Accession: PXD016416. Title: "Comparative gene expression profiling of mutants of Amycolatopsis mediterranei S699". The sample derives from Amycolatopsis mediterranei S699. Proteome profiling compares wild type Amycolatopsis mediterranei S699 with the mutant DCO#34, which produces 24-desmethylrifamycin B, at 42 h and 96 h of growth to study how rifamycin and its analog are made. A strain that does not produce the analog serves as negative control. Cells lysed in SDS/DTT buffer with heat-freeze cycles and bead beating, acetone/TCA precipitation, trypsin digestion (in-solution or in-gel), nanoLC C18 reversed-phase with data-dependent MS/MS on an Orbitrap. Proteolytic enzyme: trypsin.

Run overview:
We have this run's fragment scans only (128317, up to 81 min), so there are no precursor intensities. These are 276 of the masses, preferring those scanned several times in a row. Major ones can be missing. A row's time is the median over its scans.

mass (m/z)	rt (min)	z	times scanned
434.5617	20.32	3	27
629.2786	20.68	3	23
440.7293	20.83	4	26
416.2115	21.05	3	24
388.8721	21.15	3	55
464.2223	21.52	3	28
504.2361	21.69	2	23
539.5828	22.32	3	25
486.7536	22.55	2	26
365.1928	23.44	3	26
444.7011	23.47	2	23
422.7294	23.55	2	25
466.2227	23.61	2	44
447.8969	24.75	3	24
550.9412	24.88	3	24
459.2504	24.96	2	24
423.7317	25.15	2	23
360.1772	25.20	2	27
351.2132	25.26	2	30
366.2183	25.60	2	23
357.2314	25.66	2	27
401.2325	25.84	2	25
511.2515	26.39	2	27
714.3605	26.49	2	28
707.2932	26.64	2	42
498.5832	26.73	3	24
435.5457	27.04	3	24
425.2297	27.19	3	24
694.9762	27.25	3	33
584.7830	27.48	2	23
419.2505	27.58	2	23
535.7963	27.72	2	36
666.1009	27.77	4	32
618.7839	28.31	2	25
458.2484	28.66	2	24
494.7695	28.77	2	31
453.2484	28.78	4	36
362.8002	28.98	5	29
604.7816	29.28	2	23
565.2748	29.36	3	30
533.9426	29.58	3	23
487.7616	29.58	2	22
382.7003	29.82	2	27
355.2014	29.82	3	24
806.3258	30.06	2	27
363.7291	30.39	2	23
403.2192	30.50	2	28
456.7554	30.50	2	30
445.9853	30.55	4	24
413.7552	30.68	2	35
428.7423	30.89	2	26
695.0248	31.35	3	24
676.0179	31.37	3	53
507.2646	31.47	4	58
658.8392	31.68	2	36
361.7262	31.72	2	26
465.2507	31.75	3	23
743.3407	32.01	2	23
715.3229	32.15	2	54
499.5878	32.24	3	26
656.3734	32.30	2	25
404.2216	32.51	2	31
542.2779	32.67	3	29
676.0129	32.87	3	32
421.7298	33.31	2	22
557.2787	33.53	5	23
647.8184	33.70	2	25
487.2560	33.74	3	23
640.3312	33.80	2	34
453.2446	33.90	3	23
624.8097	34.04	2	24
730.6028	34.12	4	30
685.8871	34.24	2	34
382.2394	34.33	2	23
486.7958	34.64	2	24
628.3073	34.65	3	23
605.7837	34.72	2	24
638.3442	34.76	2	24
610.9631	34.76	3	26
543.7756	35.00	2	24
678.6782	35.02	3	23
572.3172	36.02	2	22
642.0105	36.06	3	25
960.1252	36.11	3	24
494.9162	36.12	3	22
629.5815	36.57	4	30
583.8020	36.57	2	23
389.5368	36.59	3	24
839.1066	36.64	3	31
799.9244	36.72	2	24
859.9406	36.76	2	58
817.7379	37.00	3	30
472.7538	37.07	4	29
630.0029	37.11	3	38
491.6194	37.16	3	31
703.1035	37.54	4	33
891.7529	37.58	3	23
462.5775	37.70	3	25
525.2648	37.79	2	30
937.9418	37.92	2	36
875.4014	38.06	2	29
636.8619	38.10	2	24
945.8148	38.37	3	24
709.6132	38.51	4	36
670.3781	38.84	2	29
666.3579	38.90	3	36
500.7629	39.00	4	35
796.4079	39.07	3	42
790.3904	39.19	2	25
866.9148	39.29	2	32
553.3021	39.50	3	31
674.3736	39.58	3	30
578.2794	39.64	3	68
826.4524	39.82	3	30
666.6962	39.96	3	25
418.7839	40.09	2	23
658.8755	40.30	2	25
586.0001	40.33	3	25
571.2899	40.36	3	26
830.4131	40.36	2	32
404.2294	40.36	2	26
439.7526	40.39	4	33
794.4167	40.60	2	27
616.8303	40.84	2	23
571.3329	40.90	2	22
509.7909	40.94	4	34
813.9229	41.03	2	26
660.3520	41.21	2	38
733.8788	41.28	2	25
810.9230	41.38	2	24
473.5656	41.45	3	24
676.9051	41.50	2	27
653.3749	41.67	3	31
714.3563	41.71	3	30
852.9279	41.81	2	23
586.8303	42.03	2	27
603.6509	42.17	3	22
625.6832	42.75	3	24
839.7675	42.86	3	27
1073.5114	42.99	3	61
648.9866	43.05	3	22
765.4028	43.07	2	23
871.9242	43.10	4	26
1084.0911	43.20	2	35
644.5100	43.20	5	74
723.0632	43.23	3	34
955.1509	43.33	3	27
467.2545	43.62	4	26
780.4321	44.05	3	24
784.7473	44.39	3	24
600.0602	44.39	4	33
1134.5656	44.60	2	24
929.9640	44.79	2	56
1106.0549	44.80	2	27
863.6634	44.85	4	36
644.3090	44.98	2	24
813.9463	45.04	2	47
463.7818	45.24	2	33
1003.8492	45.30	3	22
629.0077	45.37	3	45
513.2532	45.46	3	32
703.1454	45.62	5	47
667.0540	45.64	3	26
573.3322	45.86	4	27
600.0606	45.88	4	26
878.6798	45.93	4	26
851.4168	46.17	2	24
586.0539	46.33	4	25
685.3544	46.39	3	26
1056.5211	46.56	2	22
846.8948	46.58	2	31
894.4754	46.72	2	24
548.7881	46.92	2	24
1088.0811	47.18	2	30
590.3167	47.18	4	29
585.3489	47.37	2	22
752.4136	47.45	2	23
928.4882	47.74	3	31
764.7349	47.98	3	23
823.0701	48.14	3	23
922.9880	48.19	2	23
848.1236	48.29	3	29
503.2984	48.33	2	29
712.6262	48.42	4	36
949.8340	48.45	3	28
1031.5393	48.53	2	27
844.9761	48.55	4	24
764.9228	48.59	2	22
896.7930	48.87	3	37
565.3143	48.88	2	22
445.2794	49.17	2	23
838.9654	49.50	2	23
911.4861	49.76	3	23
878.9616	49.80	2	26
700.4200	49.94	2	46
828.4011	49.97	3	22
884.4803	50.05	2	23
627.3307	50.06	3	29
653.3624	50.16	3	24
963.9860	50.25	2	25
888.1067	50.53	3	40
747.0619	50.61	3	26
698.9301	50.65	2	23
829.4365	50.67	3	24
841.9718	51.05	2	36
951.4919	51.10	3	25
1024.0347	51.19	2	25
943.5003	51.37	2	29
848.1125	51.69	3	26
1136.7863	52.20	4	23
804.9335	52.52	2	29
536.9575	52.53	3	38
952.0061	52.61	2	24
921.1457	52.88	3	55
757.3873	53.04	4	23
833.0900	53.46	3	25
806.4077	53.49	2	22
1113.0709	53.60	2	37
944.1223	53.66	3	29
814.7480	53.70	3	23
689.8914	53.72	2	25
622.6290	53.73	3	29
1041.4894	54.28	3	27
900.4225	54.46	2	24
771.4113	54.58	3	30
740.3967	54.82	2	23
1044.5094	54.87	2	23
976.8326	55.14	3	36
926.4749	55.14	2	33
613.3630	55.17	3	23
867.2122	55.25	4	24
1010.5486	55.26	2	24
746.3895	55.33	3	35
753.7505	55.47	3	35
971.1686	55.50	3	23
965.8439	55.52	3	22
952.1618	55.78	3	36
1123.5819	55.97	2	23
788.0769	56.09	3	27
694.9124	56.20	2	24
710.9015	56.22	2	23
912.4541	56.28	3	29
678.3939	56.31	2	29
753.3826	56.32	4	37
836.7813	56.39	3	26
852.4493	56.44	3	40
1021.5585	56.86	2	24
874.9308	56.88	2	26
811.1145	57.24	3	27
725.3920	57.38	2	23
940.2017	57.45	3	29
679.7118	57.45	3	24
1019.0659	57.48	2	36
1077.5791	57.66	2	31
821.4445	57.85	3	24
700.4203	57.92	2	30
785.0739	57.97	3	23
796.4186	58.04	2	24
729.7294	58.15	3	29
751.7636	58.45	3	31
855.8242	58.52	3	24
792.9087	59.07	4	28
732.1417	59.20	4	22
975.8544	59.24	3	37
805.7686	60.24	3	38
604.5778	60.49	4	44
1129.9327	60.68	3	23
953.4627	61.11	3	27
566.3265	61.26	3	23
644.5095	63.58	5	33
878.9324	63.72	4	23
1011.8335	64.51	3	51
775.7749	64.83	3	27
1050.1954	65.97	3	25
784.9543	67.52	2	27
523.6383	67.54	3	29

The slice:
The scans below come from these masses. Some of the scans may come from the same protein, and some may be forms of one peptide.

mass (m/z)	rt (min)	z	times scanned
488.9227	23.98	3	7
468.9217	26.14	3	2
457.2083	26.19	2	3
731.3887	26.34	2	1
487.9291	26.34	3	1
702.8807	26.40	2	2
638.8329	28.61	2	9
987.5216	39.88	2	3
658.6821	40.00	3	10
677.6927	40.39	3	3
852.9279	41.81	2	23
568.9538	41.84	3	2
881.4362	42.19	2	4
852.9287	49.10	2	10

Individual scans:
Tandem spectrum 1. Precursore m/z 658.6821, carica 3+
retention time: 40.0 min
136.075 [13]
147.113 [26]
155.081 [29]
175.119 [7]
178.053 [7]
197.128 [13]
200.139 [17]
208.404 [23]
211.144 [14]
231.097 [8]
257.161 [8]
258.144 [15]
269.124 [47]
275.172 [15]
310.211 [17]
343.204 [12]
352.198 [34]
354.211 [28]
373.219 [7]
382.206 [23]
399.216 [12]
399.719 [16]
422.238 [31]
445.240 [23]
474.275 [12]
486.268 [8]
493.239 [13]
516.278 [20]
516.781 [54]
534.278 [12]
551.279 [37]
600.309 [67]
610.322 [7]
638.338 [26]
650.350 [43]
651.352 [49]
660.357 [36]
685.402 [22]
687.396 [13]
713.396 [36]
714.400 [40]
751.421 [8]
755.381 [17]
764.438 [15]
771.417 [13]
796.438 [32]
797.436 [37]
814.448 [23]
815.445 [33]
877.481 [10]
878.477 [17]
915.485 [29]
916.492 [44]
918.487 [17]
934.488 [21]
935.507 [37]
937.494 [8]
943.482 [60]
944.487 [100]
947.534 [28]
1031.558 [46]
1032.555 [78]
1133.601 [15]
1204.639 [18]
Likeliest peptide: IRSENLTEPGNIVEFQK
How sure: confident, 99%
Could also be: -
Fragment annotation:
147.11: y1
257.16: y2-H2O
258.14: y2-NH3
269.12: internal PGN
275.17: y2
373.22: y6-H2O++
382.21: internal PGNI
399.22: b7-NH3++
422.24: y3
486.27: b4
516.28: y9++
551.28: y4
600.31: b5
610.32: internal PGNIVE
650.35: y5
685.40: a6
713.40: b6
796.44: b7-H2O
814.45: b7
877.48: y7
915.49: a8
916.49: y8-H2O
934.49: y8
943.48: b8
1031.56: y9

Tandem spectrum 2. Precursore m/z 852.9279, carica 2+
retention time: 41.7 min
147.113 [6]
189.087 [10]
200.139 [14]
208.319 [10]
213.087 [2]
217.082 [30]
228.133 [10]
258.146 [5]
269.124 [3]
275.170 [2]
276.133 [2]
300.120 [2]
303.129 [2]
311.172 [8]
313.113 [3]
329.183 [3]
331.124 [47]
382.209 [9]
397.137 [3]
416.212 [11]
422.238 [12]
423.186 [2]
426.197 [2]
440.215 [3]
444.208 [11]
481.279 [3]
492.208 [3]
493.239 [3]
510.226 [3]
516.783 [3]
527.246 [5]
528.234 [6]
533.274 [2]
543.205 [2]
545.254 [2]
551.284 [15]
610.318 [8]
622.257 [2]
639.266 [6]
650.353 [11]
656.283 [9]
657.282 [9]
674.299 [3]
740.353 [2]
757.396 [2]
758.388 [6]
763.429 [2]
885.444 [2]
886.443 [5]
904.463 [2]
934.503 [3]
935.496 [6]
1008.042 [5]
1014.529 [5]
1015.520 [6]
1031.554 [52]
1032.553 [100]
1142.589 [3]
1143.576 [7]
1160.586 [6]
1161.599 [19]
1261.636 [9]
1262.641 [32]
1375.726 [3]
Compared with scan 1, this peptide measures about 269.18 Da lighter. The peaks in common include scan 1's y1, y2, y3, y4, y5, y8 and y9. Moved by the same mass: scan 1's b4 to 217.08 (b2 here), b5 to 331.12 (b3 here), b6 to 444.21 (b4 here), b7 to 545.25 (b5 here), b8 to 674.30 (b6 here).
Likeliest peptide: SENLTEPGNIVEFQK
How sure: confident, 99%
Could also be: -
Fragment annotation:
147.11: y1
189.09: a2
200.14: internal NL-CO
217.08: b2
228.13: internal NL
258.15: y2-NH3
269.12: internal PGN
275.17: y2
276.13: internal FQ
303.13: a3
311.17: internal NLT-H2O
313.11: b3-H2O
329.18: internal NLT
331.12: b3
382.21: internal PGNI
416.21: a4
422.24: y3
426.20: b4-H2O
444.21: b4
481.28: internal PGNIV
527.25: b5-H2O
528.23: b5-NH3
533.27: y4-H2O
545.25: b5
551.28: y4
610.32: internal PGNIVE
650.35: y5
656.28: b6-H2O
657.28: b6-NH3
674.30: b6
763.43: y6
934.50: y8
1014.53: y9-NH3
1031.55: y9
1142.59: y10-H2O
1143.58: y10-NH3
1160.59: y10
1261.64: y11

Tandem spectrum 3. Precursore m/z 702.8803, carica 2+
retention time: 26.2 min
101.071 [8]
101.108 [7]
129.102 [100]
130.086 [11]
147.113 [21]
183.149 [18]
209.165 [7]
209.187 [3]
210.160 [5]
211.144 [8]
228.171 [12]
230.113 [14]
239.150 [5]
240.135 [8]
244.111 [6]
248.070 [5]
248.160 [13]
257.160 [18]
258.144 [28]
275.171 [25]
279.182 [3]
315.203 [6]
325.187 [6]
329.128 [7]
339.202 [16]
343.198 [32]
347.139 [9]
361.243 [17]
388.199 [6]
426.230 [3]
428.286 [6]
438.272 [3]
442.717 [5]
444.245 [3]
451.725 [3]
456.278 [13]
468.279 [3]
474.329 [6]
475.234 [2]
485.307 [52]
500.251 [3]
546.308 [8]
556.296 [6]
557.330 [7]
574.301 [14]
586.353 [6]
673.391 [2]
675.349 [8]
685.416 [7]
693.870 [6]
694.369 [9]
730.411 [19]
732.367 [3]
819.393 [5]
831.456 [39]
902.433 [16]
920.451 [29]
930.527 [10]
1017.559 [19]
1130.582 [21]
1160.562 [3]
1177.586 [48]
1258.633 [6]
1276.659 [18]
Likeliest peptide: KVC[Carbamidomethyl]SVTGSTPIQK
How sure: confident, 99%
Could also be: -
Fragment annotation:
101.07: imm. Q
101.11: a1
129.10: y1-H2O
130.09: y1-NH3
147.11: y1
210.16: b2-H2O
211.14: b2-NH3
228.17: b2
248.07: internal C[Carbamidomethyl]S
257.16: y2-H2O
258.14: y2-NH3
275.17: y2
329.13: internal VC[Carbamidomethyl]S-H2O
339.20: internal PIQ
347.14: internal VC[Carbamidomethyl]S
388.20: b3
451.73: b9-H2O++
468.28: y4-NH3
475.23: b4
485.31: y4
500.25: b10-H2O++
546.31: a5
556.30: b5-H2O
574.30: b5
586.35: y5
673.39: y6
675.35: b6
693.87: prec-H2O++
694.37: prec-NH3++
730.41: y7
732.37: b7
819.39: b8
831.46: y8
902.43: b9-H2O
920.45: b9
930.53: y9
1017.56: y10
1130.58: b11
1160.56: y11-NH3
1177.59: y11
1258.63: b12
1276.66: y12

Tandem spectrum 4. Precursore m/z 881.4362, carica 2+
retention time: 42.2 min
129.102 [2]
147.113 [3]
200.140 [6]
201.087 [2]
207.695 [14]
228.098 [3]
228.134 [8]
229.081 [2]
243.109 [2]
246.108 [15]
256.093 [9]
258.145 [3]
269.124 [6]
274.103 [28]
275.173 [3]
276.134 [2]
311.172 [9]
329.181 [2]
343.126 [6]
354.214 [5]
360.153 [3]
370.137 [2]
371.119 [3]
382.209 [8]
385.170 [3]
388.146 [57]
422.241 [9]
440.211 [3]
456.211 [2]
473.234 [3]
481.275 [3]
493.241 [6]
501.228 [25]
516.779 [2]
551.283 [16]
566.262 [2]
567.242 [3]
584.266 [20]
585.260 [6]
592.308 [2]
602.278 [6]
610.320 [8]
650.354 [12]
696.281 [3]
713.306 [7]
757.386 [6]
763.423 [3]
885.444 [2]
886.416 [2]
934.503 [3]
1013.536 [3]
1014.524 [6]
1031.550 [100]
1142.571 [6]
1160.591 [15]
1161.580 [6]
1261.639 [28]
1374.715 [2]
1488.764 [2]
Likeliest peptide: [Carbamidomethyl]-SENLTEPGNIVEFQK
How sure: tentative, 50%
Could also be: SE[Carbamidomethyl]NLTEPGNIVEFQK, doubtful, 25%; anything else, doubtful, 25%
Fragment annotation (top candidate):
129.10: y1-H2O
147.11: y1
200.14: internal NL-CO
228.13: internal NL
246.11: a2
256.09: b2-H2O
258.15: y2-NH3
269.12: internal PGN
274.10: b2
275.17: y2
276.13: internal FQ
311.17: internal NLT-H2O
329.18: internal NLT
360.15: a3
370.14: b3-H2O
371.12: b3-NH3
382.21: internal PGNI
385.17: internal TEPG
388.15: b3
422.24: y3
473.23: a4
481.28: internal PGNIV
501.23: b4
551.28: y4
584.27: b5-H2O
585.26: b5-NH3
602.28: b5
610.32: internal PGNIVE
650.35: y5
713.31: b6-H2O
763.42: y6
934.50: y8
1013.54: y9-H2O
1014.52: y9-NH3
1031.55: y9
1142.57: y10-H2O
1160.59: y10
1261.64: y11
1374.72: y12
1488.76: y13

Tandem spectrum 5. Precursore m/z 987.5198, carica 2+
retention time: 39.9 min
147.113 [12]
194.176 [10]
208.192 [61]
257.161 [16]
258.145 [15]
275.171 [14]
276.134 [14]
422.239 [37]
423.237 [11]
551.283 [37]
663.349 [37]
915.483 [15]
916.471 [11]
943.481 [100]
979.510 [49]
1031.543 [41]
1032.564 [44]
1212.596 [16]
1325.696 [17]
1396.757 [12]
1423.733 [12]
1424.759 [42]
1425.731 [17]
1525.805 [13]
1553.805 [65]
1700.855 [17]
The same neutral mass as scan 1, at another charge and at about the same time. The peaks in common include scan 1's b8, y1, y2, y3, y4 and y9.
Likeliest peptide: IRSENLTEPGNIVEFQK
How sure: fairly confident, 90%
Could also be: -
Fragment annotation:
147.11: y1
257.16: y2-H2O
258.15: y2-NH3
275.17: y2
422.24: y3
551.28: y4
915.48: a8
943.48: b8
1031.54: y9

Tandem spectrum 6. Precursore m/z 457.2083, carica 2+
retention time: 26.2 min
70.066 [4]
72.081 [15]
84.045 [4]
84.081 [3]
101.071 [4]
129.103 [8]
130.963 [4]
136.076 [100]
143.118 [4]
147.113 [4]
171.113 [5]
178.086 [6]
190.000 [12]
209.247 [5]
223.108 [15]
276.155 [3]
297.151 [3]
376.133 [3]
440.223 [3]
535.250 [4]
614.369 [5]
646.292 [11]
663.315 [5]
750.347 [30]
Likeliest peptide: YSQC[Carbamidomethyl]VEK
How sure: confident, 99%
Could also be: -
Fragment annotation:
72.08: imm. V
84.05: imm. E-H2O
84.08: imm. K-NH3
101.07: imm. Q
129.10: y1-H2O
136.08: imm. Y
147.11: y1
223.11: a2
276.16: y2
535.25: y4
646.29: y5-NH3
663.32: y5
750.35: y6

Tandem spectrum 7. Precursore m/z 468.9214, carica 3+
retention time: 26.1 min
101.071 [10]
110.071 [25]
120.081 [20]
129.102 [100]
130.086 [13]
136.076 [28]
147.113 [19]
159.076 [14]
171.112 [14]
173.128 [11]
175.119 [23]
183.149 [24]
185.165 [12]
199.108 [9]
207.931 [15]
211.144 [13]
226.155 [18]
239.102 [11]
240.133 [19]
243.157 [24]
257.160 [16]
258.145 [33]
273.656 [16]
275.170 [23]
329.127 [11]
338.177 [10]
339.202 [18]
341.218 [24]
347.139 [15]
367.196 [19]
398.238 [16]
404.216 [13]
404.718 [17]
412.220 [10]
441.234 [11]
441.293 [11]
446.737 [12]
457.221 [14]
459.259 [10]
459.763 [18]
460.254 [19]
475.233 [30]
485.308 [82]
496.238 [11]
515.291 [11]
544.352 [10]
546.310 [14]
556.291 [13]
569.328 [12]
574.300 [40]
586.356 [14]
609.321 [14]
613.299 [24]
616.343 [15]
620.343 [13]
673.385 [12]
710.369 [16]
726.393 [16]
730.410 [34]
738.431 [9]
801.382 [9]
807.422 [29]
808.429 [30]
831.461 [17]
The same neutral mass as scan 3, in a different charge state and at about the same time. Shared peaks include that scan's b5, y1, y2, y4, y5, y6, y7 and y8.
Likeliest peptide: KVC[Carbamidomethyl]SVTGSTPIQK
How sure: confident, 99%
Could also be: -
Fragment annotation:
101.07: imm. Q
129.10: y1-H2O
130.09: y1-NH3
147.11: y1
211.14: b2-NH3
243.16: y4++
257.16: y2-H2O
258.15: y2-NH3
275.17: y2
329.13: internal VC[Carbamidomethyl]S-H2O
338.18: b6++
339.20: internal PIQ
347.14: internal VC[Carbamidomethyl]S
457.22: b4-H2O
475.23: b4
485.31: y4
546.31: a5
556.29: b5-H2O
569.33: y5-NH3
574.30: b5
586.36: y5
673.39: y6
730.41: y7
831.46: y8

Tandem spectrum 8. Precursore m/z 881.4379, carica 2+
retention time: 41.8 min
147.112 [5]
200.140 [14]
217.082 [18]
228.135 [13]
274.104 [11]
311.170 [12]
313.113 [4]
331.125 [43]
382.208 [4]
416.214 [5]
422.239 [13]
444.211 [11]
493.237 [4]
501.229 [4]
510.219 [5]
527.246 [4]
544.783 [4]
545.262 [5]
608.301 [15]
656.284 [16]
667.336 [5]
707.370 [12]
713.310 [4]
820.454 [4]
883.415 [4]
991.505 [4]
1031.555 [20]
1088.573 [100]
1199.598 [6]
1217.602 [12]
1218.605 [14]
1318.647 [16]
Relative to scan 2, this peptide measures about 57.02 Da heavier. The peaks in common include scan 2's b2, b3, b4, b5, y1 and y3. Moved by the same mass: scan 2's y4 to 608.30, y5 to 707.37, y6 to 820.45, y9 to 1088.57, y10 to 1217.60.
Likeliest peptide: SENLTEPGNIVE[Carbamidomethyl]FQK
How sure: fairly confident, 90%
Could also be: -
Fragment annotation:
147.11: y1
200.14: internal NL-CO
217.08: b2
228.14: internal NL
313.11: b3-H2O
331.13: b3
382.21: internal PGNI
416.21: a4
422.24: y3
444.21: b4
527.25: b5-H2O
544.78: y9++
545.26: b5
608.30: y4
656.28: b6-H2O
667.34: internal PGNIVE[Carbamidomethyl]
707.37: y5
820.45: y6
1088.57: y9
1199.60: y10-H2O
1217.60: y10
1218.61: y10 13C
1318.65: y11

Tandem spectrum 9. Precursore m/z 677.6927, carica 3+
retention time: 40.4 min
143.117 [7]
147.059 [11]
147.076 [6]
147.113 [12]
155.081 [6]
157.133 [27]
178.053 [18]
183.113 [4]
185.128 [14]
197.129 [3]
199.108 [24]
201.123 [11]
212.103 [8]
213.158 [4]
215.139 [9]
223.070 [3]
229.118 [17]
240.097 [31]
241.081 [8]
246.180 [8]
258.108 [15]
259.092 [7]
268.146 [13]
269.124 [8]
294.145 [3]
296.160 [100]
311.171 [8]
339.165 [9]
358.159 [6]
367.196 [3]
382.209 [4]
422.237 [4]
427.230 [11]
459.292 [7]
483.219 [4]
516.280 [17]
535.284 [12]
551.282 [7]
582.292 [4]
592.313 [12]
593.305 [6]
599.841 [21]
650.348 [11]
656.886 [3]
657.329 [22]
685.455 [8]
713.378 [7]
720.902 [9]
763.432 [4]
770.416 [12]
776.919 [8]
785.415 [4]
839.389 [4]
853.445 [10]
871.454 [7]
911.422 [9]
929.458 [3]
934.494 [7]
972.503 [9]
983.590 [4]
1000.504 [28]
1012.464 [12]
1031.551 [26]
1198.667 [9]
Likeliest peptide: [Carbamidomethyl]-IRSENLTEPGNIVEFQK
How sure: doubtful, 25%
Could also be: IRSE[Carbamidomethyl]NLTEPGNIVEFQK, doubtful, 10%; anything else, leaning, 65%
Fragment annotation (top candidate):
143.12: a1
147.11: y1
269.12: internal PGN
382.21: internal PGNI
422.24: y3
427.23: b7-H2O++
516.28: y9++
551.28: y4
650.35: y5
657.33: b5
763.43: y6
770.42: b6
853.45: b7-H2O
871.45: b7
934.49: y8
972.50: a8
1000.50: b8
1031.55: y9

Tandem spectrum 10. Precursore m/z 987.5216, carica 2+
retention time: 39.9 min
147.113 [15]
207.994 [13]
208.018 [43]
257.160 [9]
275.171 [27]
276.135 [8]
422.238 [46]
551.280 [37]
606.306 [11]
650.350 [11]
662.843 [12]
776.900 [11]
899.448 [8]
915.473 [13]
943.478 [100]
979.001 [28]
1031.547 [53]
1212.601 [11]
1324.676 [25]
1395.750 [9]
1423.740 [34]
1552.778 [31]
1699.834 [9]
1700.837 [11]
The same precursor as scan 5 and at about the same time. Recurring here: scan 5's b8, y1, y2, y3, y4 and y9.
Likeliest peptide: IRSENLTEPGNIVEFQK
How sure: fairly confident, 90%
Could also be: -
Fragment annotation:
147.11: y1
257.16: y2-H2O
275.17: y2
276.14: internal FQ
422.24: y3
551.28: y4
606.31: b11++
650.35: y5
662.84: b12++
776.90: b14++
943.48: b8
979.00: prec-NH3++
1031.55: y9
1324.68: b12
1395.75: a13
1423.74: b13
1552.78: b14
1699.83: b15
1700.84: b15 13C

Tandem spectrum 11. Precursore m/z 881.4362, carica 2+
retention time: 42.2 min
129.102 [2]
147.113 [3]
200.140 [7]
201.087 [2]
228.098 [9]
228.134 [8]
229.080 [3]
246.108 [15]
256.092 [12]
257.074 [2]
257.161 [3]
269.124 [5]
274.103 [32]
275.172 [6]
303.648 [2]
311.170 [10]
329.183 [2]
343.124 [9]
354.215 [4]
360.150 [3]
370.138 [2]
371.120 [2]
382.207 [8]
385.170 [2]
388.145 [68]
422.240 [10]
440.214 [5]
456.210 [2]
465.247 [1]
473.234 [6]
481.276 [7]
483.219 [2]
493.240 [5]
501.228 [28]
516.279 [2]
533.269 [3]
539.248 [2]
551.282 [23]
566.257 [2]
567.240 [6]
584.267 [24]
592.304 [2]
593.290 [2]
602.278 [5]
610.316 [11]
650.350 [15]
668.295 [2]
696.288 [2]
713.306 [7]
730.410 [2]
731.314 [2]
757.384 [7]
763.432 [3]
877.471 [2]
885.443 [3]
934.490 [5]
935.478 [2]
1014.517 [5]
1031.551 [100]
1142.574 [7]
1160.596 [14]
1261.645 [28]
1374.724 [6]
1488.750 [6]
Likeliest peptide: [Carbamidomethyl]-SENLTEPGNIVEFQK
How sure: tentative, 40%
Could also be: SE[Carbamidomethyl]NLTEPGNIVEFQK, doubtful, 35%; anything else, doubtful, 25%
Fragment annotation (top candidate):
129.10: y1-H2O
147.11: y1
200.14: internal NL-CO
228.13: internal NL
246.11: a2
256.09: b2-H2O
257.16: y2-H2O
269.12: internal PGN
274.10: b2
275.17: y2
311.17: internal NLT-H2O
329.18: internal NLT
360.15: a3
370.14: b3-H2O
371.12: b3-NH3
382.21: internal PGNI
385.17: internal TEPG
388.15: b3
422.24: y3
473.23: a4
481.28: internal PGNIV
483.22: b4-H2O
501.23: b4
516.28: y9++
533.27: y4-H2O
551.28: y4
584.27: b5-H2O
602.28: b5
610.32: internal PGNIVE
650.35: y5
713.31: b6-H2O
731.31: b6
763.43: y6
877.47: y7
934.49: y8
1014.52: y9-NH3
1031.55: y9
1142.57: y10-H2O
1160.60: y10
1261.65: y11
1374.72: y12
1488.75: y13

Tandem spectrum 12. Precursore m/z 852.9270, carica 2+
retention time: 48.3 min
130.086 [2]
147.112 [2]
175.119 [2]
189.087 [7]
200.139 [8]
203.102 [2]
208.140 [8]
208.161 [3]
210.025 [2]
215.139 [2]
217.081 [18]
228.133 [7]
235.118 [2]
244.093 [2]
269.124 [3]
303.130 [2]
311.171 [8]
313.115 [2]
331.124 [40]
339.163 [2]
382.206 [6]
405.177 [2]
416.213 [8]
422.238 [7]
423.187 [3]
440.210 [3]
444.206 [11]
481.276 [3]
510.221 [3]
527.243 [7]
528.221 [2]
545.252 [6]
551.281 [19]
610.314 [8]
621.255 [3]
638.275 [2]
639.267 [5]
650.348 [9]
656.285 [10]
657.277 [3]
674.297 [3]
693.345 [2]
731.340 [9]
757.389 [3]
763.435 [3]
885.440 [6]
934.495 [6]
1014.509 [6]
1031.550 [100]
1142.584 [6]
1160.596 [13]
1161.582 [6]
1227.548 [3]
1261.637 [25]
Same precursor as scan 2, but 7 min later. Shared peaks include that scan's y3, y4, y5, y6, y8, y9, y10 and y11.
Likeliest peptide: SENLTEPGNIVEFQK
How sure: confident, 99%
Could also be: -
Fragment annotation:
130.09: y1-NH3
147.11: y1
189.09: a2
200.14: internal NL-CO
215.14: internal LT
217.08: b2
228.13: internal NL
244.09: internal EN
269.12: internal PGN
303.13: a3
313.12: b3-H2O
331.12: b3
382.21: internal PGNI
405.18: internal EFQ
416.21: a4
422.24: y3
444.21: b4
481.28: internal PGNIV
527.24: b5-H2O
545.25: b5
551.28: y4
610.31: internal PGNIVE
650.35: y5
656.29: b6-H2O
657.28: b6-NH3
674.30: b6
763.44: y6
934.50: y8
1031.55: y9
1142.58: y10-H2O
1160.60: y10
1261.64: y11

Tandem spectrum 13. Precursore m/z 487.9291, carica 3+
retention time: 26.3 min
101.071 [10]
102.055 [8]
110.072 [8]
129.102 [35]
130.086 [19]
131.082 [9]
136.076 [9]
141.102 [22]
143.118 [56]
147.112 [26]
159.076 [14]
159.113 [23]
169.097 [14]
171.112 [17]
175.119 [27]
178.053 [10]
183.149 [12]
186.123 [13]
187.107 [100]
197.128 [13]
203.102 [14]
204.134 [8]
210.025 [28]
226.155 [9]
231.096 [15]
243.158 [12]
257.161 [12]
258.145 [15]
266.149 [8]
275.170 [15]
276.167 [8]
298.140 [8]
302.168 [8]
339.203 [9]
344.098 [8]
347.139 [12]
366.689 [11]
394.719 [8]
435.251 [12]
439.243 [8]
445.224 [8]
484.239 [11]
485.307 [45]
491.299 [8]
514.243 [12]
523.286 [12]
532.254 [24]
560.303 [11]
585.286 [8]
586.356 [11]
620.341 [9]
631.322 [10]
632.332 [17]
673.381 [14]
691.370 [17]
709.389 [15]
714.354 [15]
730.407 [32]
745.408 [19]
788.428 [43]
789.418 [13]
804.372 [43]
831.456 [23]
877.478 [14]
Compared with scan 3, this peptide measures about 57.02 Da heavier. Shared peaks include scan 3's y1, y2, y4, y5, y6, y7 and y8. Shifted by that mass: that scan's b3 to 445.22, b4 to 532.25, b5 to 631.32.
Likeliest peptide: [Carbamidomethyl]-KVC[Carbamidomethyl]SVTGSTPIQK
How sure: fairly confident, 85%
Could also be: anything else, doubtful, 15%
Fragment annotation:
101.07: imm. Q
129.10: y1-H2O
130.09: y1-NH3
147.11: y1
186.12: b1
243.16: y4++
257.16: y2-H2O
258.15: y2-NH3
275.17: y2
339.20: internal PIQ
347.14: internal VC[Carbamidomethyl]S
366.69: b6++
445.22: b3
485.31: y4
514.24: b4-H2O
532.25: b4
586.36: y5
631.32: b5
673.38: y6
714.35: b6-H2O
730.41: y7
831.46: y8

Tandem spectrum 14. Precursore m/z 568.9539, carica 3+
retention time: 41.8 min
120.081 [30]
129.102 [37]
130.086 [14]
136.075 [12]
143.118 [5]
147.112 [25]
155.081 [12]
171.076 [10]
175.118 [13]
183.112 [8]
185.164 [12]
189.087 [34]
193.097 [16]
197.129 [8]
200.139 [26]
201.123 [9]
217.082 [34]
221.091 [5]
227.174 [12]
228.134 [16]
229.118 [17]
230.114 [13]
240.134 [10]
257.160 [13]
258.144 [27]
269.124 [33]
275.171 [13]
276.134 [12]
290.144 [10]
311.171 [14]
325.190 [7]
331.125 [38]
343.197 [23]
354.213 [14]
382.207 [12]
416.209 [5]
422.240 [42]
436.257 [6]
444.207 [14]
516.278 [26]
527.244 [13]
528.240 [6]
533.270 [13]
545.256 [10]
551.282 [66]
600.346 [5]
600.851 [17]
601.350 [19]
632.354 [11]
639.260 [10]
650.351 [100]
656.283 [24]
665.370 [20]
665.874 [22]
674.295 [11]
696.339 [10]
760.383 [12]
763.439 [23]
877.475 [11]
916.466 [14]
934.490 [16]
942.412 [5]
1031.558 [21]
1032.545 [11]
The same neutral mass as scan 12, in a different charge state, but 6 min earlier. Recurring here: scan 12's b6, y1, y3, y4, y5, y6, y8 and y9.
Likeliest peptide: SENLTEPGNIVEFQK
How sure: confident, 99%
Could also be: -
Fragment annotation:
120.08: imm. F
129.10: y1-H2O
130.09: y1-NH3
147.11: y1
155.08: internal PG
189.09: a2
200.14: internal NL-CO
201.12: internal VE-CO
217.08: b2
228.13: internal NL
229.12: internal VE
257.16: y2-H2O
258.14: y2-NH3
269.12: internal PGN
275.17: y2
276.13: internal FQ
331.13: b3
382.21: internal PGNI
422.24: y3
444.21: b4
516.28: y9++
527.24: b5-H2O
533.27: y4-H2O
545.26: b5
551.28: y4
650.35: y5
656.28: b6-H2O
674.30: b6
763.44: y6
877.48: y7
934.49: y8
942.41: b9
1031.56: y9

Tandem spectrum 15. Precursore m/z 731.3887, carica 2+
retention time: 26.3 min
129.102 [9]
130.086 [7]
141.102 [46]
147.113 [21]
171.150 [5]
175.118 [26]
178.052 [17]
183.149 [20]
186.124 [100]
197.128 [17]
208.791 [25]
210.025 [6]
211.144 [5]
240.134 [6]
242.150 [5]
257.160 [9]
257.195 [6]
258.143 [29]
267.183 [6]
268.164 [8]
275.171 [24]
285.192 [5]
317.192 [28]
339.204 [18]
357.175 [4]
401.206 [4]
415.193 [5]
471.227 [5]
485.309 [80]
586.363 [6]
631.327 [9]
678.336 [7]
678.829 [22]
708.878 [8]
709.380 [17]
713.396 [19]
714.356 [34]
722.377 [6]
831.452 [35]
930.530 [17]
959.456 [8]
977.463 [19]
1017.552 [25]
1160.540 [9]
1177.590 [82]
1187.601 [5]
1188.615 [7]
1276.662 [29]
Same neutral mass as scan 13, at another charge and at about the same time. Shared peaks include scan 13's b1, b5, y1, y2, y4, y5 and y8.
Likeliest peptide: [Carbamidomethyl]-KVC[Carbamidomethyl]SVTGSTPIQK
How sure: fairly confident, 85%
Could also be: anything else, doubtful, 15%
Fragment annotation:
129.10: y1-H2O
130.09: y1-NH3
147.11: y1
183.15: internal PI-CO
186.12: b1
211.14: internal PI
242.15: internal IQ
257.16: y2-H2O
257.20: a2
258.14: y2-NH3
267.18: b2-H2O
268.16: b2-NH3
275.17: y2
285.19: b2
339.20: internal PIQ
485.31: y4
586.36: y5
631.33: b5
713.40: y7-NH3
714.36: b6-H2O
722.38: prec-H2O++
831.45: y8
930.53: y9
959.46: b9-H2O
977.46: b9
1017.55: y10
1160.54: y11-NH3
1177.59: y11
1187.60: b11
1188.62: b11 13C
1276.66: y12

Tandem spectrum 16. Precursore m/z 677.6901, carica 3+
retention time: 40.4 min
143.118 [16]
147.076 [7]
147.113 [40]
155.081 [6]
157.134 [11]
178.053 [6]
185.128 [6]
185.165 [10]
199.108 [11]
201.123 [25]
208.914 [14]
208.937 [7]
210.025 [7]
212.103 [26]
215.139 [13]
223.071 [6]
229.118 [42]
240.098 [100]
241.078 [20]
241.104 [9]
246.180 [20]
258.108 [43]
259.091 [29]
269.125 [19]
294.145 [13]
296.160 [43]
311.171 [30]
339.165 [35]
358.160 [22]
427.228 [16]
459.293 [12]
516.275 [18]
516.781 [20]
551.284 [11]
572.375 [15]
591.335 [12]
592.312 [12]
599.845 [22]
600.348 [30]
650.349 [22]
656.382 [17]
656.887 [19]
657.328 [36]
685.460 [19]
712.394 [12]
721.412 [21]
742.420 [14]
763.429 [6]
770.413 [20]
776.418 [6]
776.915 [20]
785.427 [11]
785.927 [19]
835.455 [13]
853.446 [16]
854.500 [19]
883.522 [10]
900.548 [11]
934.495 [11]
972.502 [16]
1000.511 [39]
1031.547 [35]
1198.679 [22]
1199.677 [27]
Likeliest peptide: [Carbamidomethyl]-IRSENLTEPGNIVEFQK
How sure: tentative, 40%
Could also be: IRSE[Carbamidomethyl]NLTEPGNIVEFQK, doubtful, 30%; anything else, doubtful, 30%
Fragment annotation (top candidate):
143.12: a1
147.11: y1
269.13: internal PGN
427.23: b7-H2O++
516.28: y9++
516.78: y9++ 13C
551.28: y4
650.35: y5
657.33: b5
742.42: a6
763.43: y6
770.41: b6
853.45: b7-H2O
934.50: y8
972.50: a8
1000.51: b8
1031.55: y9

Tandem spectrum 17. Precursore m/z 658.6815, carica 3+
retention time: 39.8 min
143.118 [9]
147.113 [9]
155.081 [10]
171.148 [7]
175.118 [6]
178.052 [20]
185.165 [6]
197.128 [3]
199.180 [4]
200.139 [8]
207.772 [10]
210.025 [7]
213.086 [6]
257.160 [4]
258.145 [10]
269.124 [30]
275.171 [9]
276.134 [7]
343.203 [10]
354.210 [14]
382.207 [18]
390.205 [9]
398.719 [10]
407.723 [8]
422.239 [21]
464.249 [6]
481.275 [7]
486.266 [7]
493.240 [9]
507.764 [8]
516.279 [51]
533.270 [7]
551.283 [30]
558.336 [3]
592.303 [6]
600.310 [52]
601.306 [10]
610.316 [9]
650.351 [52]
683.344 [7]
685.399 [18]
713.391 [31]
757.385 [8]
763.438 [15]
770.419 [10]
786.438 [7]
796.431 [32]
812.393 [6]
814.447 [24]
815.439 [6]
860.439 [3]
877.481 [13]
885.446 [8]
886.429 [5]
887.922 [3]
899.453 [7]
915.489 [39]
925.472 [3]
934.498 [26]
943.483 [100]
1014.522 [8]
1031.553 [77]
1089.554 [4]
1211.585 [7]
The same precursor as scan 1 and at about the same time. Shared peaks include scan 1's y2, y3, y4, y5, y7, y8, y9 and y9++.
Likeliest peptide: IRSENLTEPGNIVEFQK
How sure: confident, 99%
Could also be: -
Fragment annotation:
147.11: y1
155.08: internal PG
257.16: y2-H2O
258.15: y2-NH3
269.12: internal PGN
275.17: y2
276.13: internal FQ
382.21: internal PGNI
398.72: b7-H2O++
407.72: b7++
422.24: y3
481.28: internal PGNIV
486.27: b4
507.76: y9-NH3++
516.28: y9++
533.27: y4-H2O
551.28: y4
600.31: b5
610.32: internal PGNIVE
650.35: y5
685.40: a6
713.39: b6
763.44: y6
796.43: b7-H2O
814.45: b7
877.48: y7
915.49: a8
925.47: b8-H2O
934.50: y8
943.48: b8
1014.52: y9-NH3
1031.55: y9

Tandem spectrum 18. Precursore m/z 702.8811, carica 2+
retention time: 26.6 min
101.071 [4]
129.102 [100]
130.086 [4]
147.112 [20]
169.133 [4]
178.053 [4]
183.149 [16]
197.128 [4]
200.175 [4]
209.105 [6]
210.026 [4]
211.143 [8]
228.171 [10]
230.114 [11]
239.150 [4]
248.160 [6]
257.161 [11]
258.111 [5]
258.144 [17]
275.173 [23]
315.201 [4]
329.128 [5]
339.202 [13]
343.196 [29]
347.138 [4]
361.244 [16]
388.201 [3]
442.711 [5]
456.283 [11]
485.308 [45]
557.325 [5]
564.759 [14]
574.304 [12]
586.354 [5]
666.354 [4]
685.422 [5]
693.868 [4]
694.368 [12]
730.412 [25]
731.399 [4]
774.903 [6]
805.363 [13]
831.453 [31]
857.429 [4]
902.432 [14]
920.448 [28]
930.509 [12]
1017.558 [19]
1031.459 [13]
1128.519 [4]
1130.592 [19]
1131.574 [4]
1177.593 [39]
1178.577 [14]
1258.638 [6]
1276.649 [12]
The same precursor as scan 3 and at about the same time. Recurring here: that scan's y4, y5, y7, y8, y9, y10, y11 and y12.
Likeliest peptide: KVC[Carbamidomethyl]SVTGSTPIQK
How sure: confident, 99%
Could also be: -
Fragment annotation:
101.07: imm. Q
129.10: y1-H2O
130.09: y1-NH3
147.11: y1
200.18: a2
211.14: b2-NH3
228.17: b2
257.16: y2-H2O
258.14: y2-NH3
275.17: y2
329.13: internal VC[Carbamidomethyl]S-H2O
339.20: internal PIQ
347.14: internal VC[Carbamidomethyl]S
388.20: b3
485.31: y4
574.30: b5
586.35: y5
693.87: prec-H2O++
694.37: prec-NH3++
730.41: y7
831.45: y8
902.43: b9-H2O
920.45: b9
930.51: y9
1017.56: y10
1130.59: b11
1177.59: y11
1258.64: b12
1276.65: y12

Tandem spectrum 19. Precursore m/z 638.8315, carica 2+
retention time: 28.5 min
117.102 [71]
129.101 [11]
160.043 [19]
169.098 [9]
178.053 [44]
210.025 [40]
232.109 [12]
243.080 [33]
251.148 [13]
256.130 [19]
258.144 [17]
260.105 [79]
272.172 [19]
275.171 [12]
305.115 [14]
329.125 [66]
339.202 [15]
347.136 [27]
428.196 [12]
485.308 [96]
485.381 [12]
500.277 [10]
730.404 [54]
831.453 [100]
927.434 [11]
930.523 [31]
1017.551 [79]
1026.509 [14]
Against scan 7, this peptide measures about 128.09 Da lighter. The peaks in common include scan 7's y2, y4, y7 and y8. Shifted by that mass: that scan's b4 to 347.14 (b3 here).
Likeliest peptide: VC[Carbamidomethyl]SVTGSTPIQK
How sure: confident, 99%
Could also be: -
Fragment annotation:
129.10: y1-H2O
232.11: a2
258.14: y2-NH3
260.11: b2
275.17: y2
329.13: b3-H2O
339.20: internal PIQ
347.14: b3
428.20: b4-H2O
485.31: y4
500.28: y10-H2O++
730.40: y7
831.45: y8
930.52: y9
1017.55: y10

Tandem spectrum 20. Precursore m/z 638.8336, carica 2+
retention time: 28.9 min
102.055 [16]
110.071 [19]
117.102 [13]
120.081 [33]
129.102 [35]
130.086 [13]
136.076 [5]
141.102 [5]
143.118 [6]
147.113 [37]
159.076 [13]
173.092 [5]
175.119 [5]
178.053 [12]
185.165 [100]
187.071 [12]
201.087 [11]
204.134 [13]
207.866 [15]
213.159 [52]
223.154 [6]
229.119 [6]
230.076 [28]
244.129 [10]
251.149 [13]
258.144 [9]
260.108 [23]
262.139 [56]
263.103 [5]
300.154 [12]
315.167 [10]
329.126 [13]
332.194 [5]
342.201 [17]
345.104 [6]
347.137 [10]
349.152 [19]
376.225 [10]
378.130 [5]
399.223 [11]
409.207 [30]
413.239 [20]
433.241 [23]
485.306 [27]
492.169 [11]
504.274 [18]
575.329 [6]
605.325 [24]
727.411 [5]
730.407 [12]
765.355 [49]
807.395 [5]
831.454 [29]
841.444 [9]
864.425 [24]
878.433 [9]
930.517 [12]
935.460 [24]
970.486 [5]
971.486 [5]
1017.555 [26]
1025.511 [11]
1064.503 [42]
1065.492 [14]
Same precursor as scan 19 and at about the same time. Shared peaks include scan 19's b2, b3, y4, y7, y8, y9 and y10.
Likeliest peptide: VC[Carbamidomethyl]SVTGSTPIQK
How sure: confident, 99%
Could also be: -
Fragment annotation:
129.10: y1-H2O
130.09: y1-NH3
147.11: y1
258.14: y2-NH3
260.11: b2
329.13: b3-H2O
347.14: b3
485.31: y4
730.41: y7
831.45: y8
930.52: y9
1017.56: y10

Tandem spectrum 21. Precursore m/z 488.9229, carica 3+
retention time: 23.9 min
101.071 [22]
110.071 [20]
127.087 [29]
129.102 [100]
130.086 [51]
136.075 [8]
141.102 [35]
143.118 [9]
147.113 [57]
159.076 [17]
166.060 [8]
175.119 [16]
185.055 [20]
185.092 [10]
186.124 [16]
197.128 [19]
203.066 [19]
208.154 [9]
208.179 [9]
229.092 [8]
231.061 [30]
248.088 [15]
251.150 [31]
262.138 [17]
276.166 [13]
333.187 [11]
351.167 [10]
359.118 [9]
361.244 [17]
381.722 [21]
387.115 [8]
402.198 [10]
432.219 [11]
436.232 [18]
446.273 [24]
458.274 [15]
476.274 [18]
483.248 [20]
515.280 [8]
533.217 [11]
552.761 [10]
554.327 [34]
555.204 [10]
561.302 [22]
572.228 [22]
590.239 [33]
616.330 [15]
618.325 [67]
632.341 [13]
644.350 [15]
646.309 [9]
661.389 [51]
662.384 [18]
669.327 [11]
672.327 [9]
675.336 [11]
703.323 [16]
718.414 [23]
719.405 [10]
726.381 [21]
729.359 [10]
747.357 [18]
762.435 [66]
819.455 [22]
Likeliest peptide: DDSSITGKDTLKGK
How sure: tentative, 60%
Could also be: anything else, tentative, 40%
Fragment annotation:
129.10: y1-H2O
130.09: y1-NH3
147.11: y1
186.12: y2-H2O
203.07: a2
231.06: b2
387.12: b4-H2O
483.25: prec-NH3+++
644.35: y6-NH3
661.39: y6

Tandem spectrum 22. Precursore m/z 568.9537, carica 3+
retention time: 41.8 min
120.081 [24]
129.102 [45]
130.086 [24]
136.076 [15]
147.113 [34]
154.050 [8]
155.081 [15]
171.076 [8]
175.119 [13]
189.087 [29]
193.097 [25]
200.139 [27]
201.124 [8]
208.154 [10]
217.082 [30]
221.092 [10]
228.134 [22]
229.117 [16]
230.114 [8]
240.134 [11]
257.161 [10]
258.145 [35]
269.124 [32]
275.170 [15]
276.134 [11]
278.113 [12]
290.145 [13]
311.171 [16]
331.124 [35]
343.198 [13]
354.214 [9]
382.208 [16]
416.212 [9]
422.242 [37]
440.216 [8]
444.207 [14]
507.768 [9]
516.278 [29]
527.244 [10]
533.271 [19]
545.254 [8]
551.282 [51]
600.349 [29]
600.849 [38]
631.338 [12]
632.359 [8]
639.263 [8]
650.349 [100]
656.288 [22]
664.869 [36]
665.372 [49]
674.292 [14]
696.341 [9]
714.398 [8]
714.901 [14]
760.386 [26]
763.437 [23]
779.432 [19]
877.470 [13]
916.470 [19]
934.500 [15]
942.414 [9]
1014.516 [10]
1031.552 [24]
The same neutral mass as scan 12, at another charge, but 6 min earlier. The peaks in common include that scan's b6, y1, y3, y4, y5, y6, y8 and y9.
Likeliest peptide: SENLTEPGNIVEFQK
How sure: confident, 99%
Could also be: -
Fragment annotation:
120.08: imm. F
129.10: y1-H2O
130.09: y1-NH3
147.11: y1
155.08: internal PG
189.09: a2
200.14: internal NL-CO
201.12: internal VE-CO
217.08: b2
228.13: internal NL
229.12: internal VE
257.16: y2-H2O
258.15: y2-NH3
269.12: internal PGN
275.17: y2
276.13: internal FQ
331.12: b3
382.21: internal PGNI
416.21: a4
422.24: y3
444.21: b4
507.77: y9-NH3++
516.28: y9++
527.24: b5-H2O
533.27: y4-H2O
545.25: b5
551.28: y4
650.35: y5
656.29: b6-H2O
674.29: b6
763.44: y6
877.47: y7
934.50: y8
942.41: b9
1014.52: y9-NH3
1031.55: y9

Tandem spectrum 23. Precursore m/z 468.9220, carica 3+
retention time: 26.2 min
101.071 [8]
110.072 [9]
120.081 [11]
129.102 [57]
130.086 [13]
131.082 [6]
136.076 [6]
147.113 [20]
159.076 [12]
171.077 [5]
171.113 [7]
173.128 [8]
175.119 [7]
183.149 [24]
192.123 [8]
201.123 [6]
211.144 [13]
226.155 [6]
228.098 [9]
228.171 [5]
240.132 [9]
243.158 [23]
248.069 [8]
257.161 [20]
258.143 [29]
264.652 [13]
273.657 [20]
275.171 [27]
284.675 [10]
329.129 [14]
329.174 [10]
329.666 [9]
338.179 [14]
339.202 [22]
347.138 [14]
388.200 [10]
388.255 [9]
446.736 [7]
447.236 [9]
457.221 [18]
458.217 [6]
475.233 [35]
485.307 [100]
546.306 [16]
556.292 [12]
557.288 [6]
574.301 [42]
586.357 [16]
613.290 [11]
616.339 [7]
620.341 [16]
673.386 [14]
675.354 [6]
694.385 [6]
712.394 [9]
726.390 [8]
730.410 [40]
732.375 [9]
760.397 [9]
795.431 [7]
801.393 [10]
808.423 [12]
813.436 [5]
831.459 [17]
The same precursor as scan 7 and at about the same time. Shared peaks include scan 7's y1, y2, y4, y4++, y5, y6, y7 and y8.
Likeliest peptide: KVC[Carbamidomethyl]SVTGSTPIQK
How sure: confident, 99%
Could also be: -
Fragment annotation:
101.07: imm. Q
129.10: y1-H2O
130.09: y1-NH3
131.08: internal TG-CO
147.11: y1
159.08: internal TG
173.13: internal VT-CO
201.12: internal VT
211.14: b2-NH3
228.17: b2
243.16: y4++
248.07: internal C[Carbamidomethyl]S
257.16: y2-H2O
258.14: y2-NH3
275.17: y2
284.68: y5-H2O++
329.13: internal VC[Carbamidomethyl]S-H2O
329.17: b6-H2O++
329.67: b6-NH3++
338.18: b6++
339.20: internal PIQ
347.14: internal VC[Carbamidomethyl]S
388.20: b3
388.26: y3
447.24: a4
457.22: b4-H2O
475.23: b4
485.31: y4
546.31: a5
556.29: b5-H2O
557.29: b11-NH3++
574.30: b5
586.36: y5
673.39: y6
675.35: b6
712.39: y7-H2O
730.41: y7
732.38: b7
801.39: b8-H2O
831.46: y8

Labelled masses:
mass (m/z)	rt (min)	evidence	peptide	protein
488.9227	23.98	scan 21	DDSSITGKDTLKGK (uncertain)	ABC transporter substrate-binding protein (A0A9R0NUI9), if the peptide is right
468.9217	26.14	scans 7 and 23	KVC[Carbamidomethyl]SVTGSTPIQK	ABC transporter substrate-binding protein (A0A9R0NUI9)
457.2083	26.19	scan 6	YSQC[Carbamidomethyl]VEK	ABC transporter substrate-binding protein (A0A9R0NUI9)
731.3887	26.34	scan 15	[Carbamidomethyl]-KVC[Carbamidomethyl]SVTGSTPIQK	ABC transporter substrate-binding protein (A0A9R0NUI9)
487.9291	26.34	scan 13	[Carbamidomethyl]-KVC[Carbamidomethyl]SVTGSTPIQK	ABC transporter substrate-binding protein (A0A9R0NUI9)
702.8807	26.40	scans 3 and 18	KVC[Carbamidomethyl]SVTGSTPIQK	ABC transporter substrate-binding protein (A0A9R0NUI9)
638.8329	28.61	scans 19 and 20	VC[Carbamidomethyl]SVTGSTPIQK	ABC transporter substrate-binding protein (A0A9R0NUI9)
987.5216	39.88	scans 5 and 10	IRSENLTEPGNIVEFQK	ABC transporter substrate-binding protein (A0A9R0NUI9)
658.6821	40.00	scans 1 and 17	IRSENLTEPGNIVEFQK	ABC transporter substrate-binding protein (A0A9R0NUI9)
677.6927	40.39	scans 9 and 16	[Carbamidomethyl]-IRSENLTEPGNIVEFQK (only a guess)	ABC transporter substrate-binding protein (A0A9R0NUI9), if the peptide is right
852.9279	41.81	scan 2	SENLTEPGNIVEFQK	ABC transporter substrate-binding protein (A0A9R0NUI9)
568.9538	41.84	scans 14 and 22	SENLTEPGNIVEFQK	ABC transporter substrate-binding protein (A0A9R0NUI9)
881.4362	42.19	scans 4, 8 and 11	SENLTEPGNIVE[Carbamidomethyl]FQK	ABC transporter substrate-binding protein (A0A9R0NUI9)
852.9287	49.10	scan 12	SENLTEPGNIVEFQK	ABC transporter substrate-binding protein (A0A9R0NUI9)

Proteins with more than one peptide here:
- Scans 1, 2, 3, 5, 6, 7, 8, 10, 12, 13, 14, 15, 17, 18, 19, 20, 22 and 23: 5 peptides of ABC transporter substrate-binding protein (RAM_12015, A0A9R0NUI9). These scans cover residues 182-218 of its 308 residues. Scans 4, 9, 11, 16 and 21 may belong here too.